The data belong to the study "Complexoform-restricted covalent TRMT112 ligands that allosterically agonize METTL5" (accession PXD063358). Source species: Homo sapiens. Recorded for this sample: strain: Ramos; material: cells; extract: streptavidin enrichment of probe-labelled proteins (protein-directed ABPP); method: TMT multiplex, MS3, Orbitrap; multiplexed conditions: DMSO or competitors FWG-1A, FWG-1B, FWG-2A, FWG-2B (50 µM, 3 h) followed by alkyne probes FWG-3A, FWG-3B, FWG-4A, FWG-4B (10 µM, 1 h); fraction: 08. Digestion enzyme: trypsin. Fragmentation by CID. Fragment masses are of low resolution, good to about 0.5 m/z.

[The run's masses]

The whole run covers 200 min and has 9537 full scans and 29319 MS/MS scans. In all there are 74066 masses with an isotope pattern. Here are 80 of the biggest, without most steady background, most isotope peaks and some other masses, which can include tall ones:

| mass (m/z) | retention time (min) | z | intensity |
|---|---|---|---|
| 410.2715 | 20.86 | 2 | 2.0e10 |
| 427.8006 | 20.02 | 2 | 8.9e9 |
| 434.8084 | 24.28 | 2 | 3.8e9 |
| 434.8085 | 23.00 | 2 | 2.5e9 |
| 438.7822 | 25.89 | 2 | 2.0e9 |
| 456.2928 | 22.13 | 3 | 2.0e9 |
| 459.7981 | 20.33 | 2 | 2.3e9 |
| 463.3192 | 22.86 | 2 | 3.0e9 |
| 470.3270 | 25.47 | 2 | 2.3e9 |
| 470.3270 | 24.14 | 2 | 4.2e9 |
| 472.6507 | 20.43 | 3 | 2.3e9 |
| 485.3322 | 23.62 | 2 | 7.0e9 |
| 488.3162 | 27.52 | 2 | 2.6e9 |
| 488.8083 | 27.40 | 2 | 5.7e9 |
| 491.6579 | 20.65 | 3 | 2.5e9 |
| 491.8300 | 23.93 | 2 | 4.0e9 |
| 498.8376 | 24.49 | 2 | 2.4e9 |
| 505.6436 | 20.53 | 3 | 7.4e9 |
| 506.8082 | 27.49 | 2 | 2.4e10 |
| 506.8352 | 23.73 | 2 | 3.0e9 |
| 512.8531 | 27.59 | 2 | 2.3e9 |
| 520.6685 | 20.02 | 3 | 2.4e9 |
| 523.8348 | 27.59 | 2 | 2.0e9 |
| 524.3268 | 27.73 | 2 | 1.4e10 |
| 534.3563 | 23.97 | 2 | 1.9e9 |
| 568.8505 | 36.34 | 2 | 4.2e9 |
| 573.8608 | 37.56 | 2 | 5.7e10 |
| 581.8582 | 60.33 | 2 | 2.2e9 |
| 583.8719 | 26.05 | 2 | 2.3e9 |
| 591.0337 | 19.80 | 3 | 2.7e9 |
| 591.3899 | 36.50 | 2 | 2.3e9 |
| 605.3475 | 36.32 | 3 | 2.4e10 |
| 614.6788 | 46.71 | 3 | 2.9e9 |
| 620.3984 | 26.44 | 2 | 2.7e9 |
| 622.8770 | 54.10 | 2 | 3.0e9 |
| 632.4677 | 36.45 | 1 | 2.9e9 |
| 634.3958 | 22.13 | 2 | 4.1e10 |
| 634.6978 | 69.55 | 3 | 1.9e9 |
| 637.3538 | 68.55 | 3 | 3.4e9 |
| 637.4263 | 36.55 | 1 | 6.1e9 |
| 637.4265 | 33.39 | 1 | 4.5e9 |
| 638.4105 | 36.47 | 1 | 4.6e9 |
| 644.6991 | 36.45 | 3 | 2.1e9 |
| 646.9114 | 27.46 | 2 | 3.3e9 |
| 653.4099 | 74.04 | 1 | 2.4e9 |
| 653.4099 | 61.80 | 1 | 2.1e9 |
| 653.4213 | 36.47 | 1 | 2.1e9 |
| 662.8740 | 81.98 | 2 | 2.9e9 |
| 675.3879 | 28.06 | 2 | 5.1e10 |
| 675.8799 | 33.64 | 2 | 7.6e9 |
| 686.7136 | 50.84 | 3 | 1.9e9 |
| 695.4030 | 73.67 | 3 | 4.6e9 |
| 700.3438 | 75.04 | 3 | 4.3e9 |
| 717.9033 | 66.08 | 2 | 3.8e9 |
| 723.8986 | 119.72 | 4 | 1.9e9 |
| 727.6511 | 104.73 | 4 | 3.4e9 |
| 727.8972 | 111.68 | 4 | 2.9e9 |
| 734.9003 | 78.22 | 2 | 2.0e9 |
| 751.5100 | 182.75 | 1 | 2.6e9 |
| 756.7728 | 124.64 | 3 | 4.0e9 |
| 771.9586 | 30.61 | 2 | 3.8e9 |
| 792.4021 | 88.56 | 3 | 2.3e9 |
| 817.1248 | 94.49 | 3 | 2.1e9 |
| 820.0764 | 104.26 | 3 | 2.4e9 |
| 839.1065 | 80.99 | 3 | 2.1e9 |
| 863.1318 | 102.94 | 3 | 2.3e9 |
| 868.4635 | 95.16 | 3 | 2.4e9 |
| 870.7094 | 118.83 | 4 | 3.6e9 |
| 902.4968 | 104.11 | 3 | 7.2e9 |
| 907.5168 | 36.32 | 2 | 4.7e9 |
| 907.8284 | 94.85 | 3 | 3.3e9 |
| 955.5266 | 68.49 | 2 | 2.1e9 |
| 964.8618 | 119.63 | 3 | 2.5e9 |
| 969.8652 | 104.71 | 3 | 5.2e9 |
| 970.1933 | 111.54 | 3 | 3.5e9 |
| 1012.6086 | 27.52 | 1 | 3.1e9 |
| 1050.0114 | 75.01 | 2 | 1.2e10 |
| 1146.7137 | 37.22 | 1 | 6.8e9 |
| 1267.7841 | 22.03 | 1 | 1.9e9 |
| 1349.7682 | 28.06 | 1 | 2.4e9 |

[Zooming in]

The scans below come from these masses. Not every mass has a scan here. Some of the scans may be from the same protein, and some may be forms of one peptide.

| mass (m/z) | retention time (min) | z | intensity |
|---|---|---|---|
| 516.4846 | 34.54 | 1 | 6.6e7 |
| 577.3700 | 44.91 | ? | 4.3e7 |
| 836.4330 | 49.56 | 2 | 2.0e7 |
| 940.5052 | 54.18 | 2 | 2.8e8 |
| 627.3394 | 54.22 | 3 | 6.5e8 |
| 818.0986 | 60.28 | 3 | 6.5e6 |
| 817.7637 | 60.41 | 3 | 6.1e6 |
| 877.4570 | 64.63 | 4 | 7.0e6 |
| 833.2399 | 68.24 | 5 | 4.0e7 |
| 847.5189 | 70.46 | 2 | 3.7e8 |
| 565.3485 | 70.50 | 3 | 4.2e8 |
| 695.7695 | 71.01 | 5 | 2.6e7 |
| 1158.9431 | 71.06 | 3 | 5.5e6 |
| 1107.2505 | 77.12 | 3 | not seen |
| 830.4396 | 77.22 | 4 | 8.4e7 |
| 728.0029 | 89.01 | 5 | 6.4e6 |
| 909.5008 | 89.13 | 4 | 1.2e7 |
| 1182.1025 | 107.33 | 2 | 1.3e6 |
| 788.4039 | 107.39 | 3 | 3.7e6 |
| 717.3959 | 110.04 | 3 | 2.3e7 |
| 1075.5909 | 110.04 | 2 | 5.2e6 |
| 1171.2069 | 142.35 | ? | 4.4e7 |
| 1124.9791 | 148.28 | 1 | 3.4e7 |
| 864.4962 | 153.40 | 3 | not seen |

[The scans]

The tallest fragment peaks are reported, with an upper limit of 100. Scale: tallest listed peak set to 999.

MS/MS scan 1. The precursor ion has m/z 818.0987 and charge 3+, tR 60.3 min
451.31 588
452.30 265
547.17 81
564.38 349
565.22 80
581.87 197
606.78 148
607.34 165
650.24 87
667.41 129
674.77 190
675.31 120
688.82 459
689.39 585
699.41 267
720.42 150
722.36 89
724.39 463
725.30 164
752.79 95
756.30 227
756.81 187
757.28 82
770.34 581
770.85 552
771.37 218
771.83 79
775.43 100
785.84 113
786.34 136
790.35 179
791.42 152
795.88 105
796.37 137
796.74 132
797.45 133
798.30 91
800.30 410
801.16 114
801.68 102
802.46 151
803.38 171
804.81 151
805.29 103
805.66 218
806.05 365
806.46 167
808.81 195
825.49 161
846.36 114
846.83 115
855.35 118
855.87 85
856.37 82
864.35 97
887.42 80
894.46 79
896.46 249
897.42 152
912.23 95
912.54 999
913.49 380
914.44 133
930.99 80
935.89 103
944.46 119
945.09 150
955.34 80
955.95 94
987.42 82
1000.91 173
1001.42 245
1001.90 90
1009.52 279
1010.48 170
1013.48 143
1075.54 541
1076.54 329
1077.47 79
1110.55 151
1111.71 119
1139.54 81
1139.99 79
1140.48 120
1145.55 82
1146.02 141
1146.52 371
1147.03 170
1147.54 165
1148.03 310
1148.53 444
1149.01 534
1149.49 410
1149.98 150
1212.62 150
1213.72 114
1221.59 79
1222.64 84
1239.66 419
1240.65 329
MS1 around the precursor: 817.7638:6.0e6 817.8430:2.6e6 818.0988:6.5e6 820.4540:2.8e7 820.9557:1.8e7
Ion assignments: {"y1": 451.31, "y2": 564.38, "y2 13C": 565.22, "y7++": 606.78, "b3 or y14+++": 667.41, "b9++": 688.82, "y3": 724.39, "y3 13C": 725.30, "b10++": 770.34, "y4": 825.49, "b12++": 864.35, "y5-H2O": 894.46, "b5": 896.46, "b5 13C": 897.42, "y5": 912.54, "y5 13C": 913.49, "b13++": 944.46, "b14++ or y14++": 1000.91, "b6": 1009.52, "b6 13C": 1010.48, "y6": 1075.54, "y6 13C": 1076.54, "b7": 1110.55, "b7 13C": 1111.71, "y7": 1212.62, "y7 13C": 1213.72, "b8-H2O": 1221.59, "b8": 1239.66, "b8 13C": 1240.65}
Top hit: [TMTpro]-FTNTQITEHYSTC[Carbamidomethyl]IK[TMTpro] picked at isotope +1
Match confidence: very strong, 99%
Not ruled out: -
From: Condensin complex subunit 2 (NCAPH, Q15003)

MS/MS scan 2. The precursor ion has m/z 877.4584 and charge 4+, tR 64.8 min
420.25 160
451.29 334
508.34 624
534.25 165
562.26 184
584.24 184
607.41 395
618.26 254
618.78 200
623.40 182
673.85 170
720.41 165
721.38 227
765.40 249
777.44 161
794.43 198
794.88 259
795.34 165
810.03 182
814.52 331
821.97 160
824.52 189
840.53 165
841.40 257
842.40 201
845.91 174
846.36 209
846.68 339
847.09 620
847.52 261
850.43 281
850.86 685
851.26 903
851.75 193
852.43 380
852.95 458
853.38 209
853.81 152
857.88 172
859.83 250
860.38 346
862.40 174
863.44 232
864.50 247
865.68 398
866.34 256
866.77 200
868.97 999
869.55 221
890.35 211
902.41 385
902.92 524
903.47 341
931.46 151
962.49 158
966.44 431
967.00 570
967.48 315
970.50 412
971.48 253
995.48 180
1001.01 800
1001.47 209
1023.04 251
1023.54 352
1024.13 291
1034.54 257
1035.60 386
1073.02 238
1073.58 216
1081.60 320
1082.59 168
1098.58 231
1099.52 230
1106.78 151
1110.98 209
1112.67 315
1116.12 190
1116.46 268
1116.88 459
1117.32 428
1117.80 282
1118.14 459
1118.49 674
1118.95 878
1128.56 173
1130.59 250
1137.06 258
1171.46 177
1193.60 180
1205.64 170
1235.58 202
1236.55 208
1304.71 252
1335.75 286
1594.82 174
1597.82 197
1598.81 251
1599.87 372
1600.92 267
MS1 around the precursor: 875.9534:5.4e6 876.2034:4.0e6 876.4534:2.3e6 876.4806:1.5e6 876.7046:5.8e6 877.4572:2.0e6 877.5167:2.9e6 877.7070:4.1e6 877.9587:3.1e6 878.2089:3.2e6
Ion assignments: {"y1": 451.29, "y2": 508.34, "y3": 623.40, "b8++": 794.43, "y4": 841.40, "b17+++": 846.68, "b10++": 902.41, "b11++": 931.46, "b12++": 967.00, "y5": 970.50, "y5 13C": 971.48, "b13++": 1023.54, "y6": 1098.58, "y17++": 1171.46, "b16++": 1205.64, "y7": 1235.58}
Top hit: [TMTpro]-K[TMTpro]TQTVC[Carbamidomethyl]NFTDGALVQHQEW[Dioxidation]DGK[TMTpro]
Match confidence: strong, 90%
Not ruled out: -
From: Fatty acid-binding protein 5 (FABP5, Q01469)

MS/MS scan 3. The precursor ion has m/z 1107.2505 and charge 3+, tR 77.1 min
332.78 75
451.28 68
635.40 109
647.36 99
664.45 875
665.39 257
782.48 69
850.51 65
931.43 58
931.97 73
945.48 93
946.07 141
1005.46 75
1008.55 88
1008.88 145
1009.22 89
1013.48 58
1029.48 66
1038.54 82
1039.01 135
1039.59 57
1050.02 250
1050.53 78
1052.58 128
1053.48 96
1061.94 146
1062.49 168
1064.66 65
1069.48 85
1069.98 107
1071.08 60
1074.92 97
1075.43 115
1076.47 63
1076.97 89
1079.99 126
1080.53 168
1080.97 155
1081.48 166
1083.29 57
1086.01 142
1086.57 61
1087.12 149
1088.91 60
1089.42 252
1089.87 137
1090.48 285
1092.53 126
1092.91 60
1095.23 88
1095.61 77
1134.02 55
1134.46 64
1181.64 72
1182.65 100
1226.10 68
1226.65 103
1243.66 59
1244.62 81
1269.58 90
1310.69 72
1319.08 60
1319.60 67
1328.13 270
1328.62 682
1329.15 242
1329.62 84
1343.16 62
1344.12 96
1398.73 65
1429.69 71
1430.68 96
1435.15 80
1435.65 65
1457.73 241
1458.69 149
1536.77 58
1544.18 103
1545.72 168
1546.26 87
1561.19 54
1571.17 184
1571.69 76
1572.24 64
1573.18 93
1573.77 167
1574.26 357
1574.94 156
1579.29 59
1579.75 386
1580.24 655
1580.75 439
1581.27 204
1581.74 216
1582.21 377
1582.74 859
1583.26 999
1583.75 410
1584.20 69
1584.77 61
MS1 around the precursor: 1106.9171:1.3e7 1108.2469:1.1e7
Ion assignments: {"y3++": 332.78, "y1": 451.28, "b3": 635.40, "y3": 664.45, "y3 13C": 665.39, "b4": 782.48, "y5": 850.51, "b11++": 931.43, "y11++": 945.48, "b6": 1029.48, "y13++": 1039.01, "y7": 1052.58, "y7 13C": 1053.48, "b13++": 1069.98, "y14++": 1095.23, "b14++": 1134.02, "y8": 1181.64, "b8": 1243.66, "y17++": 1269.58, "y9": 1310.69, "b18++": 1328.62, "b10": 1429.69, "b20++": 1435.15, "y10": 1457.73, "y10 13C": 1458.69}
Top hit: [TMTpro]-TTQFSC[Carbamidomethyl]TLGEK[TMTpro]FEETTADGRK[TMTpro] picked at isotope +1
Match confidence: very strong, 99%
Not ruled out: -
From: Fatty acid-binding protein 5 (FABP5, Q01469)

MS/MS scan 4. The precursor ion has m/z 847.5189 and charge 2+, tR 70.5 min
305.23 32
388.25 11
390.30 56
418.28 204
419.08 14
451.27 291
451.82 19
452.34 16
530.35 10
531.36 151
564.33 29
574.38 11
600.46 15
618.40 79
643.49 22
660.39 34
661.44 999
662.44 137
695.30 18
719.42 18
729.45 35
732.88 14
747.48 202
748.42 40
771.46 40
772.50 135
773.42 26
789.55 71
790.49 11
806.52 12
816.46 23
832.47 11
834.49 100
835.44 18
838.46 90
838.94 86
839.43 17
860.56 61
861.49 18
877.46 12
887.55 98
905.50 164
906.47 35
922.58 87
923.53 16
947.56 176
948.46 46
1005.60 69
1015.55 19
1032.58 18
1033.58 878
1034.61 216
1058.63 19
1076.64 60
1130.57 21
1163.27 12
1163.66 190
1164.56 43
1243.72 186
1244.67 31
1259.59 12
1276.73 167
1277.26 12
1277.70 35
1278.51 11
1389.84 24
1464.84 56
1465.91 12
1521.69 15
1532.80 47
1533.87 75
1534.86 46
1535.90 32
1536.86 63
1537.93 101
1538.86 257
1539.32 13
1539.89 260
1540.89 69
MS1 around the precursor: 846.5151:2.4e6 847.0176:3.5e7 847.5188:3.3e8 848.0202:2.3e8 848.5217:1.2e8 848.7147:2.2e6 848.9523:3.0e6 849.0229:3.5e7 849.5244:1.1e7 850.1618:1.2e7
Ion assignments: {"a1": 390.30, "b1": 418.28, "b1 13C": 419.08, "y1": 451.27, "b2": 531.36, "y2": 564.33, "b3": 618.40, "y3-H2O": 643.49, "y3": 661.44, "y3 13C": 662.44, "b4-H2O": 729.45, "b4": 747.48, "b4 13C": 748.42, "y4-H2O": 771.46, "y4-NH3": 772.50, "y4-NH3 13C": 773.42, "y4": 789.55, "y4 13C": 790.49, "b5-H2O": 816.46, "b5": 834.49, "b5 13C": 835.44, "precursor-H2O++": 838.46, "y5": 860.56, "y5 13C": 861.49, "b6-H2O": 887.55, "b6": 905.50, "b6 13C": 906.47, "y6": 947.56, "y6 13C": 948.46, "a7": 1005.60, "b7": 1033.58, "b7 13C": 1034.61, "y7": 1076.64, "b8": 1130.57, "y8": 1163.66, "y8 13C": 1164.56, "b9": 1243.72, "b9 13C": 1244.67, "y9": 1276.73}
Top hit: [TMTpro]-LLSESAQPLK[TMTpro]
Match confidence: very strong, 99%
Not ruled out: -
From: Thioredoxin-related transmembrane protein 1 (TMX1, Q9H3N1)

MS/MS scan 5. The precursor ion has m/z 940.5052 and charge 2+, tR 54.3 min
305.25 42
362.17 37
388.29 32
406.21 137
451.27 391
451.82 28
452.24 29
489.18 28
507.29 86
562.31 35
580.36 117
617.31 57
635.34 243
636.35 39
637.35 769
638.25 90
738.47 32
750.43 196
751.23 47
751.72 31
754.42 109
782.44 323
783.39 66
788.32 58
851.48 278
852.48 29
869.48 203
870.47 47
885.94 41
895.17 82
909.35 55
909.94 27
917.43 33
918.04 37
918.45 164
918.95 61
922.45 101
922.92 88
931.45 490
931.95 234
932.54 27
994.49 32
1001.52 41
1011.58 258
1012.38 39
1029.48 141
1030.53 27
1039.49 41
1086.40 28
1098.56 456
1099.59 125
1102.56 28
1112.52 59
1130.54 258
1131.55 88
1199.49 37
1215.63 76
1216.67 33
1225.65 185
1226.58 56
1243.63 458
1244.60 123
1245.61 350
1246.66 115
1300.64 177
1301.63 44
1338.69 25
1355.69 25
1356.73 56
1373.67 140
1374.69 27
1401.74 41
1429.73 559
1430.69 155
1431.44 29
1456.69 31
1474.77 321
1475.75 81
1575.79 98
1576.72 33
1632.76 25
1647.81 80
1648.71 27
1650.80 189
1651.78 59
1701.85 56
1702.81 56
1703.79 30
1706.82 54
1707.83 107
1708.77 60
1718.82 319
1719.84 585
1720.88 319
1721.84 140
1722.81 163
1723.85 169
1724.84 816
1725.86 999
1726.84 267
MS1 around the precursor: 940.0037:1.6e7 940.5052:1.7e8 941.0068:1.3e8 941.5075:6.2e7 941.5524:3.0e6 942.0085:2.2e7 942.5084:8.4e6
Ion assignments: {"b1": 406.21, "y1": 451.27, "b2": 507.29, "y2-H2O": 562.31, "y2": 580.36, "b3-H2O": 617.31, "b3": 635.34, "b3 13C": 636.35, "y3": 637.35, "y3 13C": 638.25, "y4": 750.43, "a4": 754.42, "b4": 782.44, "b4 13C": 783.39, "y5": 851.48, "b5": 869.48, "b5 13C": 870.47, "precursor-H2O++": 931.45, "y6-NH3": 994.49, "a6": 1001.52, "y6": 1011.58, "b6": 1029.48, "b6 13C": 1030.53, "y7": 1098.56, "y7 13C": 1099.59, "a7": 1102.56, "b7-H2O": 1112.52, "b7": 1130.54, "b7 13C": 1131.55, "a8": 1215.63, "b8-H2O": 1225.65, "b8": 1243.63, "b8 13C": 1244.60, "y8": 1245.61, "y8 13C": 1246.66, "b9": 1300.64, "b9 13C": 1301.63, "y9-H2O": 1355.69, "y9-NH3": 1356.73, "y9": 1373.67, "y9 13C": 1374.69, "a10": 1401.74, "b10": 1429.73, "b10 13C": 1430.69, "y10-H2O": 1456.69, "y10": 1474.77, "y10 13C": 1475.75}
Top hit: [TMTpro]-TTQFSC[Carbamidomethyl]TLGEK[TMTpro]
Match confidence: very strong, 99%
Not ruled out: -
From: Fatty acid-binding protein 5 (FABP5, Q01469)

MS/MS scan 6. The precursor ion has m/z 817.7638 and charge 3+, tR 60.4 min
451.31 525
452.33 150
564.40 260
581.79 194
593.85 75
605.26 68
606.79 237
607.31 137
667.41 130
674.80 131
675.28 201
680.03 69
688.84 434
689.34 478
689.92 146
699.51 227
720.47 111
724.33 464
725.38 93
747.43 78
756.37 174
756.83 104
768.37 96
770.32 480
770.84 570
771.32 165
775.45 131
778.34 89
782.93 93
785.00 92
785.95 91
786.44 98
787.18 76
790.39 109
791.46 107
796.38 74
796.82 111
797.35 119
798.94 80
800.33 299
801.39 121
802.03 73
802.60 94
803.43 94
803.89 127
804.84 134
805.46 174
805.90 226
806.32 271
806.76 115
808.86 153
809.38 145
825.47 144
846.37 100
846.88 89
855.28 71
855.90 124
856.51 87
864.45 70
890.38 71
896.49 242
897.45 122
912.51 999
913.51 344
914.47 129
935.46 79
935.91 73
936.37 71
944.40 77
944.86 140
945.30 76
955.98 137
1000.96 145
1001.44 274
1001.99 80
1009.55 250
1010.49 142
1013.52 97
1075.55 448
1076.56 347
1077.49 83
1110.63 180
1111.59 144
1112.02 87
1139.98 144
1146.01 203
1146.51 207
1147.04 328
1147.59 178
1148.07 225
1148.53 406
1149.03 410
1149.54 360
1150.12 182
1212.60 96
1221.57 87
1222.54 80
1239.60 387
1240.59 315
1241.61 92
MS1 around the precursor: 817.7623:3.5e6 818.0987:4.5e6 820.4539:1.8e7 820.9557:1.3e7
Ion assignments: {"y1": 451.31, "y2": 564.40, "y7++": 606.79, "b3": 667.41, "b9-H2O++": 680.03, "b9++": 689.34, "y3": 724.33, "y3 13C": 725.38, "b4": 768.37, "b10++": 770.84, "y10++": 778.34, "y4": 825.47, "b12++": 864.45, "b5": 896.49, "b5 13C": 897.45, "y5": 912.51, "y5 13C": 913.51, "b13-H2O++": 935.46, "b13++": 944.40, "b14++ or y14++": 1000.96, "b6": 1009.55, "b6 13C": 1010.49, "y6": 1075.55, "y6 13C": 1076.56, "b7": 1110.63, "b7 13C": 1111.59, "y7": 1212.60, "b8": 1239.60, "b8 13C": 1240.59}
Top hit: [TMTpro]-FTNTQITEHYSTC[Carbamidomethyl]IK[TMTpro]
Match confidence: very strong, 99%
Not ruled out: -
From: Condensin complex subunit 2 (NCAPH, Q15003)

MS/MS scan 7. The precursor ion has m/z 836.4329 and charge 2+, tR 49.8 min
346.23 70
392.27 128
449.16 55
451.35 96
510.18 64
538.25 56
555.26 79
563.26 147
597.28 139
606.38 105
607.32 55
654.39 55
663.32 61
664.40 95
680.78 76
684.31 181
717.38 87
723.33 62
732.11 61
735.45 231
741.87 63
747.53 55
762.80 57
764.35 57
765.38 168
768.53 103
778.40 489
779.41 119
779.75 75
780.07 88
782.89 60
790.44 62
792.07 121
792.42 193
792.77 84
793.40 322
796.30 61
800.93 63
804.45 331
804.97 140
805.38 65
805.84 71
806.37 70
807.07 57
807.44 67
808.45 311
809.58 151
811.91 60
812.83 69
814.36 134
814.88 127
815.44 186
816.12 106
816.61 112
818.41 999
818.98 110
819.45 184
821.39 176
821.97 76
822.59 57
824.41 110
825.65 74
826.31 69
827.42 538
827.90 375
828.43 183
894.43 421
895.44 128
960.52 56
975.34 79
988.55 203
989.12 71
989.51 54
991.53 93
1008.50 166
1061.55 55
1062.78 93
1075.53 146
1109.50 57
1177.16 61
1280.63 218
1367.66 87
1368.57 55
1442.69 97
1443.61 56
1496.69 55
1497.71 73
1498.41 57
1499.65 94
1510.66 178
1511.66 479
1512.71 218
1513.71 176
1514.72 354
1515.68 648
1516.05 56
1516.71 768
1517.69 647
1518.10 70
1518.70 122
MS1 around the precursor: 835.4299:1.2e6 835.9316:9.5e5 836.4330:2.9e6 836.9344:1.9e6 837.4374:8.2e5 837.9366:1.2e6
Ion assignments: {"y3-NH3": 346.23, "b1": 392.27, "b2": 449.16, "y4": 510.18, "y10++": 555.26, "b3": 563.26, "y5": 597.28, "b4": 664.40, "y6": 684.31, "b5": 778.40, "precursor-H2O++": 827.42, "y8": 894.43, "y8 13C": 895.44, "a7": 960.52, "b7": 988.55, "y9-NH3": 991.53, "y9": 1008.50, "b8": 1075.53, "y10": 1109.50, "y12": 1280.63, "b12": 1497.71}
Top hit: [TMTpro]-SGNTNPLSSFSTR
Match confidence: very strong, 99%
Not ruled out: -
From: Proto-oncogene c-Rel (REL, Q04864)

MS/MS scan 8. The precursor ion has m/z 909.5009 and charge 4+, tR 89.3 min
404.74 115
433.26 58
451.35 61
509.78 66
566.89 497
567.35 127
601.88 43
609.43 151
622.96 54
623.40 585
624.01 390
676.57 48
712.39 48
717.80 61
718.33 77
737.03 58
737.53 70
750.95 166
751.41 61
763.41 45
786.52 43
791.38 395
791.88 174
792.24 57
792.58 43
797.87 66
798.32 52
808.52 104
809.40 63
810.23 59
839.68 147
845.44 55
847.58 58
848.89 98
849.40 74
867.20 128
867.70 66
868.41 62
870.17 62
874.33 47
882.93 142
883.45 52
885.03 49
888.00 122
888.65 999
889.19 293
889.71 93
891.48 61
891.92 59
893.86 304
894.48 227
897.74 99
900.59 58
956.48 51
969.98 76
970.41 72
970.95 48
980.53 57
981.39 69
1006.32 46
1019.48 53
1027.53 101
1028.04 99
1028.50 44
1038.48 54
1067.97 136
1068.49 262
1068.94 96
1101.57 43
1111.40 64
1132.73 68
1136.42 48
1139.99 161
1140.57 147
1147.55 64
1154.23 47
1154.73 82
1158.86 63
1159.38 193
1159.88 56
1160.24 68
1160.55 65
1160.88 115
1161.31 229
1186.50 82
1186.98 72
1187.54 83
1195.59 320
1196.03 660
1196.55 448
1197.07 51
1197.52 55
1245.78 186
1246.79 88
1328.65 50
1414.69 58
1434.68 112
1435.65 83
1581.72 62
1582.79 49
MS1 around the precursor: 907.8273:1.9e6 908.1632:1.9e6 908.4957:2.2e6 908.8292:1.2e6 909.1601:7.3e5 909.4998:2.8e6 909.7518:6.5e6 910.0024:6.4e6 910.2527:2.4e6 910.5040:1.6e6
Ion assignments: {"b2++": 404.74, "b5++": 566.89, "y12+++": 609.43, "b6++": 623.40, "b1": 737.53, "b9++": 750.95, "y10++ or b2-NH3": 791.38, "b2": 808.52, "b2 13C": 809.40, "y4-H2O": 847.58, "y11++ or b11++": 848.89, "b3-NH3": 888.65, "y5": 980.53, "b14++": 1027.53, "y15++": 1068.49, "b5": 1132.73, "b16-H2O++": 1140.57, "y18++": 1196.03, "b6": 1245.78, "b6 13C": 1246.79, "y9": 1434.68, "y9 13C": 1435.65, "y10": 1581.72, "y10 13C": 1582.79}
Top hit: [TMTpro]-K[TMTpro]APLNIPGTPVLEDFPQNDDEK[TMTpro]ER
Match confidence: very strong, 99%
Not ruled out: -
From: Condensin complex subunit 2 (NCAPH, Q15003)

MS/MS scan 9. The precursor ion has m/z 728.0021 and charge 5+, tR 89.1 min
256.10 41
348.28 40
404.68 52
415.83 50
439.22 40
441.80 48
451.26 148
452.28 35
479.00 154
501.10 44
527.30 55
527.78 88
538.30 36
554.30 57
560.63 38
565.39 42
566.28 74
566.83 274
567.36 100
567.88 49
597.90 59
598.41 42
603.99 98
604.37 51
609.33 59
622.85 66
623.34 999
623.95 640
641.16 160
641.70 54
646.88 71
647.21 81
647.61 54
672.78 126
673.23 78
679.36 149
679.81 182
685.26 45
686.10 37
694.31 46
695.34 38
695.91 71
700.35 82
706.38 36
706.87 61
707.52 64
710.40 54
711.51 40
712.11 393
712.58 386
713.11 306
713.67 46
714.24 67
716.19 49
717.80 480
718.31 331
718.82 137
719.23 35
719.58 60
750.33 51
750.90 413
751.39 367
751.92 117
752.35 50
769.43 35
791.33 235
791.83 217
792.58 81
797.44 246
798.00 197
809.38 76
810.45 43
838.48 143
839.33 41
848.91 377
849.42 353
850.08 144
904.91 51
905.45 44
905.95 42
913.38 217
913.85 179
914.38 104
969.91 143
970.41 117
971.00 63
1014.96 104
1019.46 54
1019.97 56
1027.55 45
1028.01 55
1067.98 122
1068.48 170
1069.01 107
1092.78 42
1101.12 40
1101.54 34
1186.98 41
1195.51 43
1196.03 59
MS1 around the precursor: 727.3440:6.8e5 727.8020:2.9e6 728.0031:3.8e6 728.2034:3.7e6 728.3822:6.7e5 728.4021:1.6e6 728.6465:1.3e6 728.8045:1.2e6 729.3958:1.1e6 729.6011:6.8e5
Ion assignments: {"b5++": 566.83, "b6++": 623.34, "y13+++": 647.21, "b8++": 700.35, "y15+++": 712.58, "y9++": 717.80, "b9++": 750.90, "y18+++": 797.44, "y11++ or b11++": 848.91, "y12++": 913.38, "y13++ or b13++": 969.91, "y15++": 1068.48}
Top hit: [TMTpro]-K[TMTpro]APLNIPGTPVLEDFPQNDDEK[TMTpro]ER picked at isotope +1
Match confidence: weak, 60%
Not ruled out: [TMTpro]-K[TMTpro]APLN[Deamidated]IPGTPVLEDFPQNDDEK[TMTpro]ER, very weak, 20%; [TMTpro]-K[TMTpro]APLNIPGTPVLEDFPQN[Deamidated]DDEK[TMTpro]ER, very weak, 10%; [TMTpro]-K[TMTpro]APLNIPGTPVLEDFPQ[Deamidated]NDDEK[TMTpro]ER, very weak, 5%
The 1 Da shift has two readings: isotope or deamidation.
From: Condensin complex subunit 2 (NCAPH, Q15003)

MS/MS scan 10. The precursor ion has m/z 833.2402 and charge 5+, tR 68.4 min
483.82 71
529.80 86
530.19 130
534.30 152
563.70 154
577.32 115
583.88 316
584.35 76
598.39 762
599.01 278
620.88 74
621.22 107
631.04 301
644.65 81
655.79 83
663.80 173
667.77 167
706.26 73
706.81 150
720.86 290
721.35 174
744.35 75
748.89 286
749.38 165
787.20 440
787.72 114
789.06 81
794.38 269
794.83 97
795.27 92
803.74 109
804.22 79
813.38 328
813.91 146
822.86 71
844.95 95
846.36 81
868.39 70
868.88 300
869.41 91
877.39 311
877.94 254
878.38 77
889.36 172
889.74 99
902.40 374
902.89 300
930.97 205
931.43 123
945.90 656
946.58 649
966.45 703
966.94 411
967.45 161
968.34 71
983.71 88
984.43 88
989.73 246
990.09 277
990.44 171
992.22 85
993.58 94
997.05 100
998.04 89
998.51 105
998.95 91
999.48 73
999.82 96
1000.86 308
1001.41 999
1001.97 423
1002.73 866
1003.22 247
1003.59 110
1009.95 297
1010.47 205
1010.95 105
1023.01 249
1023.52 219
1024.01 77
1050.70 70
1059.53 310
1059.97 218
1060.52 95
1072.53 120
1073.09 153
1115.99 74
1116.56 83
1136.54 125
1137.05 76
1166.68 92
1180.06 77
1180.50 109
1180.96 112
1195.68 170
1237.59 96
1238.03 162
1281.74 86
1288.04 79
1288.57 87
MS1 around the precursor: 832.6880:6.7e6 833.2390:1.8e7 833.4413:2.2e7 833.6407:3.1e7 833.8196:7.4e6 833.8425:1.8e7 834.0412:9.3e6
Ion assignments: {"b3++": 483.82, "y5": 577.32, "b5++": 583.88, "y8++": 598.39, "y6": 706.26, "y18+++": 787.20, "y11++": 813.38, "b10++ or y21-H2O+++": 902.40, "b3 or b12++": 966.45, "y14++": 1009.95, "y15++": 1059.53, "b14++": 1072.53, "y16++": 1115.99, "b5": 1166.68, "y18++": 1180.06, "y8": 1195.68, "y19++": 1237.59, "y20++": 1288.04}
Top hit: [TMTpro]-K[TMTpro]TQTVC[Carbamidomethyl]NFTDGALVQHQEWDGK[TMTpro]ESTITR
Match confidence: very strong, 99%
Not ruled out: -
From: Fatty acid-binding protein 5 (FABP5, Q01469)

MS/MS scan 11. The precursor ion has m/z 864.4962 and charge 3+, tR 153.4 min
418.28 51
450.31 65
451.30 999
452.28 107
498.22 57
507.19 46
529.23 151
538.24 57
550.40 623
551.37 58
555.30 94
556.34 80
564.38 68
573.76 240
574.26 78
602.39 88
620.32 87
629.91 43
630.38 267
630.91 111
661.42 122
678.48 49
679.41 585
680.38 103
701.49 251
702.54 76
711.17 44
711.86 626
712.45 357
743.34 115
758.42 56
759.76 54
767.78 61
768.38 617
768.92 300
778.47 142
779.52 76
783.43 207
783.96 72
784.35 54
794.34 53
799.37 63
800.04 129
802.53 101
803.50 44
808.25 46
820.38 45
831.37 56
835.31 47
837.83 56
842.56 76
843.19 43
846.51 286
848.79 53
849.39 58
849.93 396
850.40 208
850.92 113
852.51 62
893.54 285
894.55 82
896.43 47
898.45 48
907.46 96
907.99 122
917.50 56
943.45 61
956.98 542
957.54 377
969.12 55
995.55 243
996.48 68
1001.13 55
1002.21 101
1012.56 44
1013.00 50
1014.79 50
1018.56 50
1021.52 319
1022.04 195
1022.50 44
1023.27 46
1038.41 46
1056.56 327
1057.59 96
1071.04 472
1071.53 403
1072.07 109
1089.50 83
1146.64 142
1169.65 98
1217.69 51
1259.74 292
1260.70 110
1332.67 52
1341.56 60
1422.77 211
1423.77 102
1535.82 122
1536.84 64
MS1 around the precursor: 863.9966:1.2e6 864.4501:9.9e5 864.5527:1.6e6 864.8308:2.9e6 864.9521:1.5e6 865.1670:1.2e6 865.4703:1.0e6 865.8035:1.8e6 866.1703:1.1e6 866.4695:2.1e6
Ion assignments: {"b1": 418.28, "y1": 451.30, "y1 13C": 452.28, "y2": 550.40, "y2 13C": 551.37, "b9++": 573.76, "b3": 602.39, "b10++": 630.38, "y3-H2O": 661.42, "y3": 679.41, "y3 13C": 680.38, "b4": 701.49, "b4 13C": 702.54, "b11++": 711.86, "b12++": 768.38, "y4": 778.47, "y4 13C": 779.52, "b5": 802.53, "b5 13C": 803.50, "b13++": 849.93, "y5": 893.54, "y5 13C": 894.55, "b14-H2O++": 898.45, "b14++": 907.99, "b6": 917.50, "b15++": 956.98, "y15++": 995.55, "b16-H2O++": 1012.56, "b7": 1018.56, "b16++": 1021.52, "y6": 1056.56, "b17++": 1071.04, "b9": 1146.64, "y7": 1169.65, "b10": 1259.74, "b10 13C": 1260.70, "y8": 1332.67, "b11": 1422.77, "b11 13C": 1423.77, "b12": 1535.82, "b12 13C": 1536.84}
Top hit: [TMTpro]-LLAVTDTGALYLYDVEVK[TMTpro]
Match confidence: very strong, 99%
Not ruled out: -
From: tRNA (34-2'-O)-methyltransferase regulator WDR6 (WDR6, Q9NNW5)

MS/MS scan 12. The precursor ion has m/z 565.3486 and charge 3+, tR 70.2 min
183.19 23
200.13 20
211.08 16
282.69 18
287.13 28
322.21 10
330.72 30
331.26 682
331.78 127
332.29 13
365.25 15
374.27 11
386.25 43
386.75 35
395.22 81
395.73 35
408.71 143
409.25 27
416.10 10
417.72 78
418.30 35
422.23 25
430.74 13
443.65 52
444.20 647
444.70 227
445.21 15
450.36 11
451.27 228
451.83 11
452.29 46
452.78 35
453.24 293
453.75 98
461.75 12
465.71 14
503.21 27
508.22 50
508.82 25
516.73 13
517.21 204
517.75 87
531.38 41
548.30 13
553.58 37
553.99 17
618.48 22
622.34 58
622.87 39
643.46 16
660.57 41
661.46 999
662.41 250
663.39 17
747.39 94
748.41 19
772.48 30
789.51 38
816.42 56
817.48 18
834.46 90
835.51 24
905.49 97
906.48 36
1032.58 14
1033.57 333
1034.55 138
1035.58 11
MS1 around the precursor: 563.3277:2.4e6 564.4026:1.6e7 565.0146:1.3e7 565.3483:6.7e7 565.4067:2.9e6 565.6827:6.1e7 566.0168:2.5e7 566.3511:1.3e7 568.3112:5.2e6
Same neutral mass as scan 4, at another charge and at about the same time. The peaks in common include that scan's b3, b4, b5, b6, b7, y1, y3 and y4.
Ion assignments: {"y3++": 331.26, "y4++": 395.22, "b5-H2O++": 408.71, "b5++": 417.72, "b1": 418.30, "b6-H2O++": 444.20, "y1": 451.27, "b6++": 453.24, "b7-H2O++": 508.22, "b7++": 517.21, "b2": 531.38, "b3": 618.48, "b9++": 622.34, "y3": 661.46, "y3 13C": 662.41, "b4": 747.39, "b4 13C": 748.41, "y4-NH3": 772.48, "y4": 789.51, "b5-H2O": 816.42, "b5-H2O 13C": 817.48, "b5": 834.46, "b5 13C": 835.51, "b6": 905.49, "b6 13C": 906.48, "b7": 1033.57, "b7 13C": 1034.55}
Top hit: [TMTpro]-LLSESAQPLK[TMTpro]
Match confidence: very strong, 98%
Not ruled out: -
From: Thioredoxin-related transmembrane protein 1 (TMX1, Q9H3N1)

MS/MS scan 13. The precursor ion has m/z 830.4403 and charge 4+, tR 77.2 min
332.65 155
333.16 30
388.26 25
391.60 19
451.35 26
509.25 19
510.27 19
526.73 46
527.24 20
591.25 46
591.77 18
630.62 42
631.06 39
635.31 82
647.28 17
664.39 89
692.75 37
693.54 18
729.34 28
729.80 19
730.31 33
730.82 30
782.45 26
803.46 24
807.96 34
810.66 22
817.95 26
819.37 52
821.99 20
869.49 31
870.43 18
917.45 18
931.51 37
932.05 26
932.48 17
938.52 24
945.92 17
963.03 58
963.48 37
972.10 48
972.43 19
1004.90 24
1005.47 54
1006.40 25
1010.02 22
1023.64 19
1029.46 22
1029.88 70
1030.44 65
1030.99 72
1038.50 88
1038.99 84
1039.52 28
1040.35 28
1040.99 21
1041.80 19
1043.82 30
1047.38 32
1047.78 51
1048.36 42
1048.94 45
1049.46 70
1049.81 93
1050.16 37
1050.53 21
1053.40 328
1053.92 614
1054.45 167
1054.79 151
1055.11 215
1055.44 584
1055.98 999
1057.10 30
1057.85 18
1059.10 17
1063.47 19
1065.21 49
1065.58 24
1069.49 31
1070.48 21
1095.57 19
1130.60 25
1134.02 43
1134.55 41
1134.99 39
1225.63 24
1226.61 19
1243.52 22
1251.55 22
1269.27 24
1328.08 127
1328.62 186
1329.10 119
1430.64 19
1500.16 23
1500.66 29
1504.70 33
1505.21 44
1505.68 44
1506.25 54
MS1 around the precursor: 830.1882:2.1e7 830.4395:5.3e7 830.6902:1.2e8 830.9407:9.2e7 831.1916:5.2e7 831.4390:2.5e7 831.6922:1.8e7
Relative to scan 5, this peptide measures about 1438.74 Da heavier. The peaks in common include that scan's b3, b4, b5, b6, b7, b8 and y1.
Ion assignments: {"y3++": 332.65, "y1": 451.35, "b3": 635.31, "y3": 664.39, "y10++": 729.34, "b4": 782.45, "b5": 869.49, "b5 13C": 870.43, "b11++": 931.51, "y12++": 1010.02, "b6": 1029.46, "y13++": 1038.50, "b13++": 1069.49, "b7": 1130.60, "b14++": 1134.02, "b8": 1243.52, "y17++": 1269.27, "b18++": 1328.62}
Top hit: [TMTpro]-TTQFSC[Carbamidomethyl]TLGEK[TMTpro]FEETTADGRK[TMTpro]
Match confidence: very strong, 99%
Not ruled out: -
From: Fatty acid-binding protein 5 (FABP5, Q01469)

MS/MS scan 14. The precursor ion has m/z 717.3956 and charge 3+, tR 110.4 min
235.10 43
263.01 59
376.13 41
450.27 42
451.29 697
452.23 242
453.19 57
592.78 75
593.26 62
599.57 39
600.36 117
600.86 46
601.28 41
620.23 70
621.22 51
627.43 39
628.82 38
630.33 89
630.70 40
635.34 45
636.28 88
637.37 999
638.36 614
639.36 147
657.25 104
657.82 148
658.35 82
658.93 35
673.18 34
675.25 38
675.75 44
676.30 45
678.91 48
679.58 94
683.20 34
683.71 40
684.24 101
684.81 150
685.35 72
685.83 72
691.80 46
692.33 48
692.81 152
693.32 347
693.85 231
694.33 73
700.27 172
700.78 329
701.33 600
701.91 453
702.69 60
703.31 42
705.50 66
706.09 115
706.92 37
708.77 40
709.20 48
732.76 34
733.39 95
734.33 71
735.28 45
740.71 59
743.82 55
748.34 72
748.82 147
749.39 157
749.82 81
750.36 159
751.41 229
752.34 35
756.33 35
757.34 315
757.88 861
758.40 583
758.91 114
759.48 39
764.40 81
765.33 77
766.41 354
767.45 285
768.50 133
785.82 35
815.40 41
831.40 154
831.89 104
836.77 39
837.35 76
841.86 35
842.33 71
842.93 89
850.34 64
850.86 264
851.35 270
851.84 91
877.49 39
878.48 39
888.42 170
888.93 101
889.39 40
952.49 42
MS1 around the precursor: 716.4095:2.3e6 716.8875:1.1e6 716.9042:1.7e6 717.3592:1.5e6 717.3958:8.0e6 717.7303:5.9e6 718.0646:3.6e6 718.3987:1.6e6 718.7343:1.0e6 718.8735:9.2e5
Ion assignments: {"a2": 235.10, "b2": 263.01, "b3": 376.13, "y1": 451.29, "y1 13C": 452.23, "y10+++": 630.33, "y2": 637.37, "b9++": 693.32, "y6++": 701.33, "b6": 750.36, "b10++ or y7++": 757.34, "y3": 766.41, "b7": 837.35, "b8": 952.49}
Top hit: DFINFISDK[TMTpro]EWK[TMTpro]
Match confidence: very strong, 99%
Not ruled out: -
From: Thioredoxin-related transmembrane protein 1 (TMX1, Q9H3N1)

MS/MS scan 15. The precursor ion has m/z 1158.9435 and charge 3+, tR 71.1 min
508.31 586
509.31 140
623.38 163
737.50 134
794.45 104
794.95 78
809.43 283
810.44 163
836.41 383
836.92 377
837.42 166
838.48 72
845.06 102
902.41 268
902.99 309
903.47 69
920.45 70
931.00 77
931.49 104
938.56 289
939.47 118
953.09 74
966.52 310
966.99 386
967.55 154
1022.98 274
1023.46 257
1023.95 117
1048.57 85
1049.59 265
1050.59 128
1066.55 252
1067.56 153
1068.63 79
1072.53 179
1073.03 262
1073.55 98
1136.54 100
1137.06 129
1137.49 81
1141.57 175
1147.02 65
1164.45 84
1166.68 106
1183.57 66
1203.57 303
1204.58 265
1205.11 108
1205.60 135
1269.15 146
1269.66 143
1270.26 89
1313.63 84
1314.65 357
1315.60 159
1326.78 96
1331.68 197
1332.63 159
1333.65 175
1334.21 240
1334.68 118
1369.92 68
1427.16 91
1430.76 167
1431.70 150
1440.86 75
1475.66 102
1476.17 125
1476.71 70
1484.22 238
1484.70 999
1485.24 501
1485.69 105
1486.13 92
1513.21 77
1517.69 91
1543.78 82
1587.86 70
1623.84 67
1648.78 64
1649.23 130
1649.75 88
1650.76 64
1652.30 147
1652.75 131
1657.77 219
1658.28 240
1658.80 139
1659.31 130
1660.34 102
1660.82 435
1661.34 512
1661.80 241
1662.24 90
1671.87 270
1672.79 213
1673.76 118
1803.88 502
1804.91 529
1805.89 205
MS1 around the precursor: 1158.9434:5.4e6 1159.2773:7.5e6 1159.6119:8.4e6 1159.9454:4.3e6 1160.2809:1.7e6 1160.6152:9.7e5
Compared with scan 2, the neutral mass is about 32.00 Da lighter. The peaks in common include that scan's b8++, b10++, b11++, b12++, y2 and y3. Moved by the same mass: that scan's y4 to 809.43, y6 to 1066.55, y7 to 1203.57.
Ion assignments: {"y2": 508.31, "y2 13C": 509.31, "y3": 623.38, "b1": 737.50, "b8++": 794.45, "y4": 809.43, "y4 13C": 810.44, "y12++": 836.41, "b9++": 845.06, "b10++": 902.41, "y5-H2O": 920.45, "b11++": 931.49, "y5 or a3": 938.56, "b12++": 966.99, "b13++": 1022.98, "b4-H2O or y6-NH3": 1049.59, "y6": 1066.55, "b14++": 1073.03, "b15++": 1137.06, "b5": 1166.68, "y7": 1203.57, "b17++": 1269.15, "y8-H2O": 1313.63, "y8-NH3": 1314.65, "y8-NH3 13C": 1315.60, "b6": 1326.78, "y8": 1331.68, "y8 13C": 1332.63, "b18++": 1333.65, "y21++": 1369.92, "y9": 1430.76, "y9 13C": 1431.70, "b7": 1440.86, "b20++": 1484.70, "b21++": 1513.21, "y10": 1543.78, "b8": 1587.86, "y12": 1671.87, "y12 13C": 1672.79, "b10": 1803.88, "b10 13C": 1804.91}
Top hit: [TMTpro]-K[TMTpro]TQTVC[Carbamidomethyl]NFTDGALVQHQEWDGK[TMTpro]
Match confidence: very strong, 99%
Not ruled out: -
From: Fatty acid-binding protein 5 (FABP5, Q01469)

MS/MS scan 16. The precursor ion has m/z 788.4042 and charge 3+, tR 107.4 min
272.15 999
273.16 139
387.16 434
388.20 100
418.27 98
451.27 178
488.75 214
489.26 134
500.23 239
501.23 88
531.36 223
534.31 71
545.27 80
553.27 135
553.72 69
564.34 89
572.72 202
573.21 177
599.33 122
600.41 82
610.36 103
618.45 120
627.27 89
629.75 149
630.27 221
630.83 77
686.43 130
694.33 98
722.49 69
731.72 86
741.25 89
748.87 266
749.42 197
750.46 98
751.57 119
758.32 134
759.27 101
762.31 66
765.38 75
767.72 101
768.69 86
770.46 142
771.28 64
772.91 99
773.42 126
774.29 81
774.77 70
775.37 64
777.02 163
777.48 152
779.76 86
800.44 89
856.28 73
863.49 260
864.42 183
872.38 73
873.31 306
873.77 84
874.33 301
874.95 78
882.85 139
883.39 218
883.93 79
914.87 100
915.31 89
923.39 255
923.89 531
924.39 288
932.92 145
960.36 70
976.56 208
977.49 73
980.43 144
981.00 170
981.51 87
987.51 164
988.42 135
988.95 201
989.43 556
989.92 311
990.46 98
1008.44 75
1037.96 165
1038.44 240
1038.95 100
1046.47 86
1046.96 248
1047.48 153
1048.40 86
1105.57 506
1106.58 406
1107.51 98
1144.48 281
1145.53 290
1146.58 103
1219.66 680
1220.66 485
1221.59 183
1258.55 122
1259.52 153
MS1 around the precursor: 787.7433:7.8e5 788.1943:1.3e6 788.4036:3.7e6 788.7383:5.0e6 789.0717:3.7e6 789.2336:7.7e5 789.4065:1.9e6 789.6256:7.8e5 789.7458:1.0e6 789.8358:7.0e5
Ion assignments: {"y2": 272.15, "y3": 387.16, "y3 13C": 388.20, "b1": 418.27, "y4": 500.23, "y4 13C": 501.23, "b2": 531.36, "y10++": 572.72, "y5": 599.33, "b3": 618.45, "y11++": 630.27, "y6": 686.43, "y12++": 694.33, "b4": 749.42, "b4 13C": 750.46, "y7": 800.44, "b5": 863.49, "b5 13C": 864.42, "y15++": 873.31, "b13++": 882.85, "y8": 960.36, "b6": 976.56, "b6 13C": 977.49, "b15++": 989.43, "b16++": 1046.47, "y9": 1047.48, "y9 13C": 1048.40, "b7": 1105.57, "b7 13C": 1106.58, "y10": 1144.48, "b8": 1219.66, "b8 13C": 1220.66, "y11": 1258.55}
Top hit: [TMTpro]-LLSMNLENPSC[Carbamidomethyl]NSVLDPR
Match confidence: very strong, 99%
Not ruled out: -
From: Proto-oncogene c-Rel (REL, Q04864)

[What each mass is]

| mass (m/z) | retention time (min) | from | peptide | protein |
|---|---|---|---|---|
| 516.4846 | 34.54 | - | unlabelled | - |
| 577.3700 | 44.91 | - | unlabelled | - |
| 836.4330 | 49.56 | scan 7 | [TMTpro]-SGNTNPLSSFSTR | REL |
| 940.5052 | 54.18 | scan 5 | [TMTpro]-TTQFSC[Carbamidomethyl]TLGEK[TMTpro] | FABP5 |
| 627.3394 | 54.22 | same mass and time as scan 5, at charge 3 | [TMTpro]-TTQFSC[Carbamidomethyl]TLGEK[TMTpro] | FABP5 |
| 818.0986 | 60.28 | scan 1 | [TMTpro]-FTNTQITEHYSTC[Carbamidomethyl]IK[TMTpro] picked at isotope +1 | NCAPH |
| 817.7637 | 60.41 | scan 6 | [TMTpro]-FTNTQITEHYSTC[Carbamidomethyl]IK[TMTpro] | NCAPH |
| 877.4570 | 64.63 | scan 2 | [TMTpro]-K[TMTpro]TQTVC[Carbamidomethyl]NFTDGALVQHQEW[Dioxidation]DGK[TMTpro] | FABP5 |
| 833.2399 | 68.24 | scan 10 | [TMTpro]-K[TMTpro]TQTVC[Carbamidomethyl]NFTDGALVQHQEWDGK[TMTpro]ESTITR | FABP5 |
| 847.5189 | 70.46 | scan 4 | [TMTpro]-LLSESAQPLK[TMTpro] | TMX1 |
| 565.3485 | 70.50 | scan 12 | [TMTpro]-LLSESAQPLK[TMTpro] | TMX1 |
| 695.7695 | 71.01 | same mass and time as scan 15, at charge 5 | [TMTpro]-K[TMTpro]TQTVC[Carbamidomethyl]NFTDGALVQHQEWDGK[TMTpro] | FABP5 |
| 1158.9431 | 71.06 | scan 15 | [TMTpro]-K[TMTpro]TQTVC[Carbamidomethyl]NFTDGALVQHQEWDGK[TMTpro] | FABP5 |
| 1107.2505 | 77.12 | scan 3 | [TMTpro]-TTQFSC[Carbamidomethyl]TLGEK[TMTpro]FEETTADGRK[TMTpro] picked at isotope +1 | FABP5 |
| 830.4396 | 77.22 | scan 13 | [TMTpro]-TTQFSC[Carbamidomethyl]TLGEK[TMTpro]FEETTADGRK[TMTpro] | FABP5 |
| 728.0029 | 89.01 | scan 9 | [TMTpro]-K[TMTpro]APLNIPGTPVLEDFPQNDDEK[TMTpro]ER picked at isotope +1 (uncertain) | NCAPH |
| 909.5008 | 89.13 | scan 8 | [TMTpro]-K[TMTpro]APLNIPGTPVLEDFPQNDDEK[TMTpro]ER | NCAPH |
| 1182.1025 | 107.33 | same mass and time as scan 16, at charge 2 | [TMTpro]-LLSMNLENPSC[Carbamidomethyl]NSVLDPR | REL |
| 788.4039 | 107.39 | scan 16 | [TMTpro]-LLSMNLENPSC[Carbamidomethyl]NSVLDPR | REL |
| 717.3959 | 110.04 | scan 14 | DFINFISDK[TMTpro]EWK[TMTpro] | TMX1 |
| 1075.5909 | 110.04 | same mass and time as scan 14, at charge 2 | DFINFISDK[TMTpro]EWK[TMTpro] | TMX1 |
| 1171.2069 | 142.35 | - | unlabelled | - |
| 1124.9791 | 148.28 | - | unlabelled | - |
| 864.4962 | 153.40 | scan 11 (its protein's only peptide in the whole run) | [TMTpro]-LLAVTDTGALYLYDVEVK[TMTpro] | WDR6 (rests on one peptide) |

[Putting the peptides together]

- Scans 1, 6, 8 and 9: 2 peptides of Condensin complex subunit 2 (NCAPH, Q15003). These scans cover residues 41-64 and 102-116 of its 741 residues.
- Scans 2, 3, 5, 10, 13 and 15: 4 peptides of Fatty acid-binding protein 5 (FABP5, Q01469). These scans cover residues 62-109 of its 135 residues.
- Scans 4, 12 and 14: 2 peptides of Thioredoxin-related transmembrane protein 1 (TMX1, Q9H3N1). These scans cover residues 122-133 and 224-233 of its 280 residues.
- Scans 7 and 16: 2 peptides of Proto-oncogene c-Rel (REL, Q04864). These scans cover residues 422-434 and 514-531 of its 619 residues.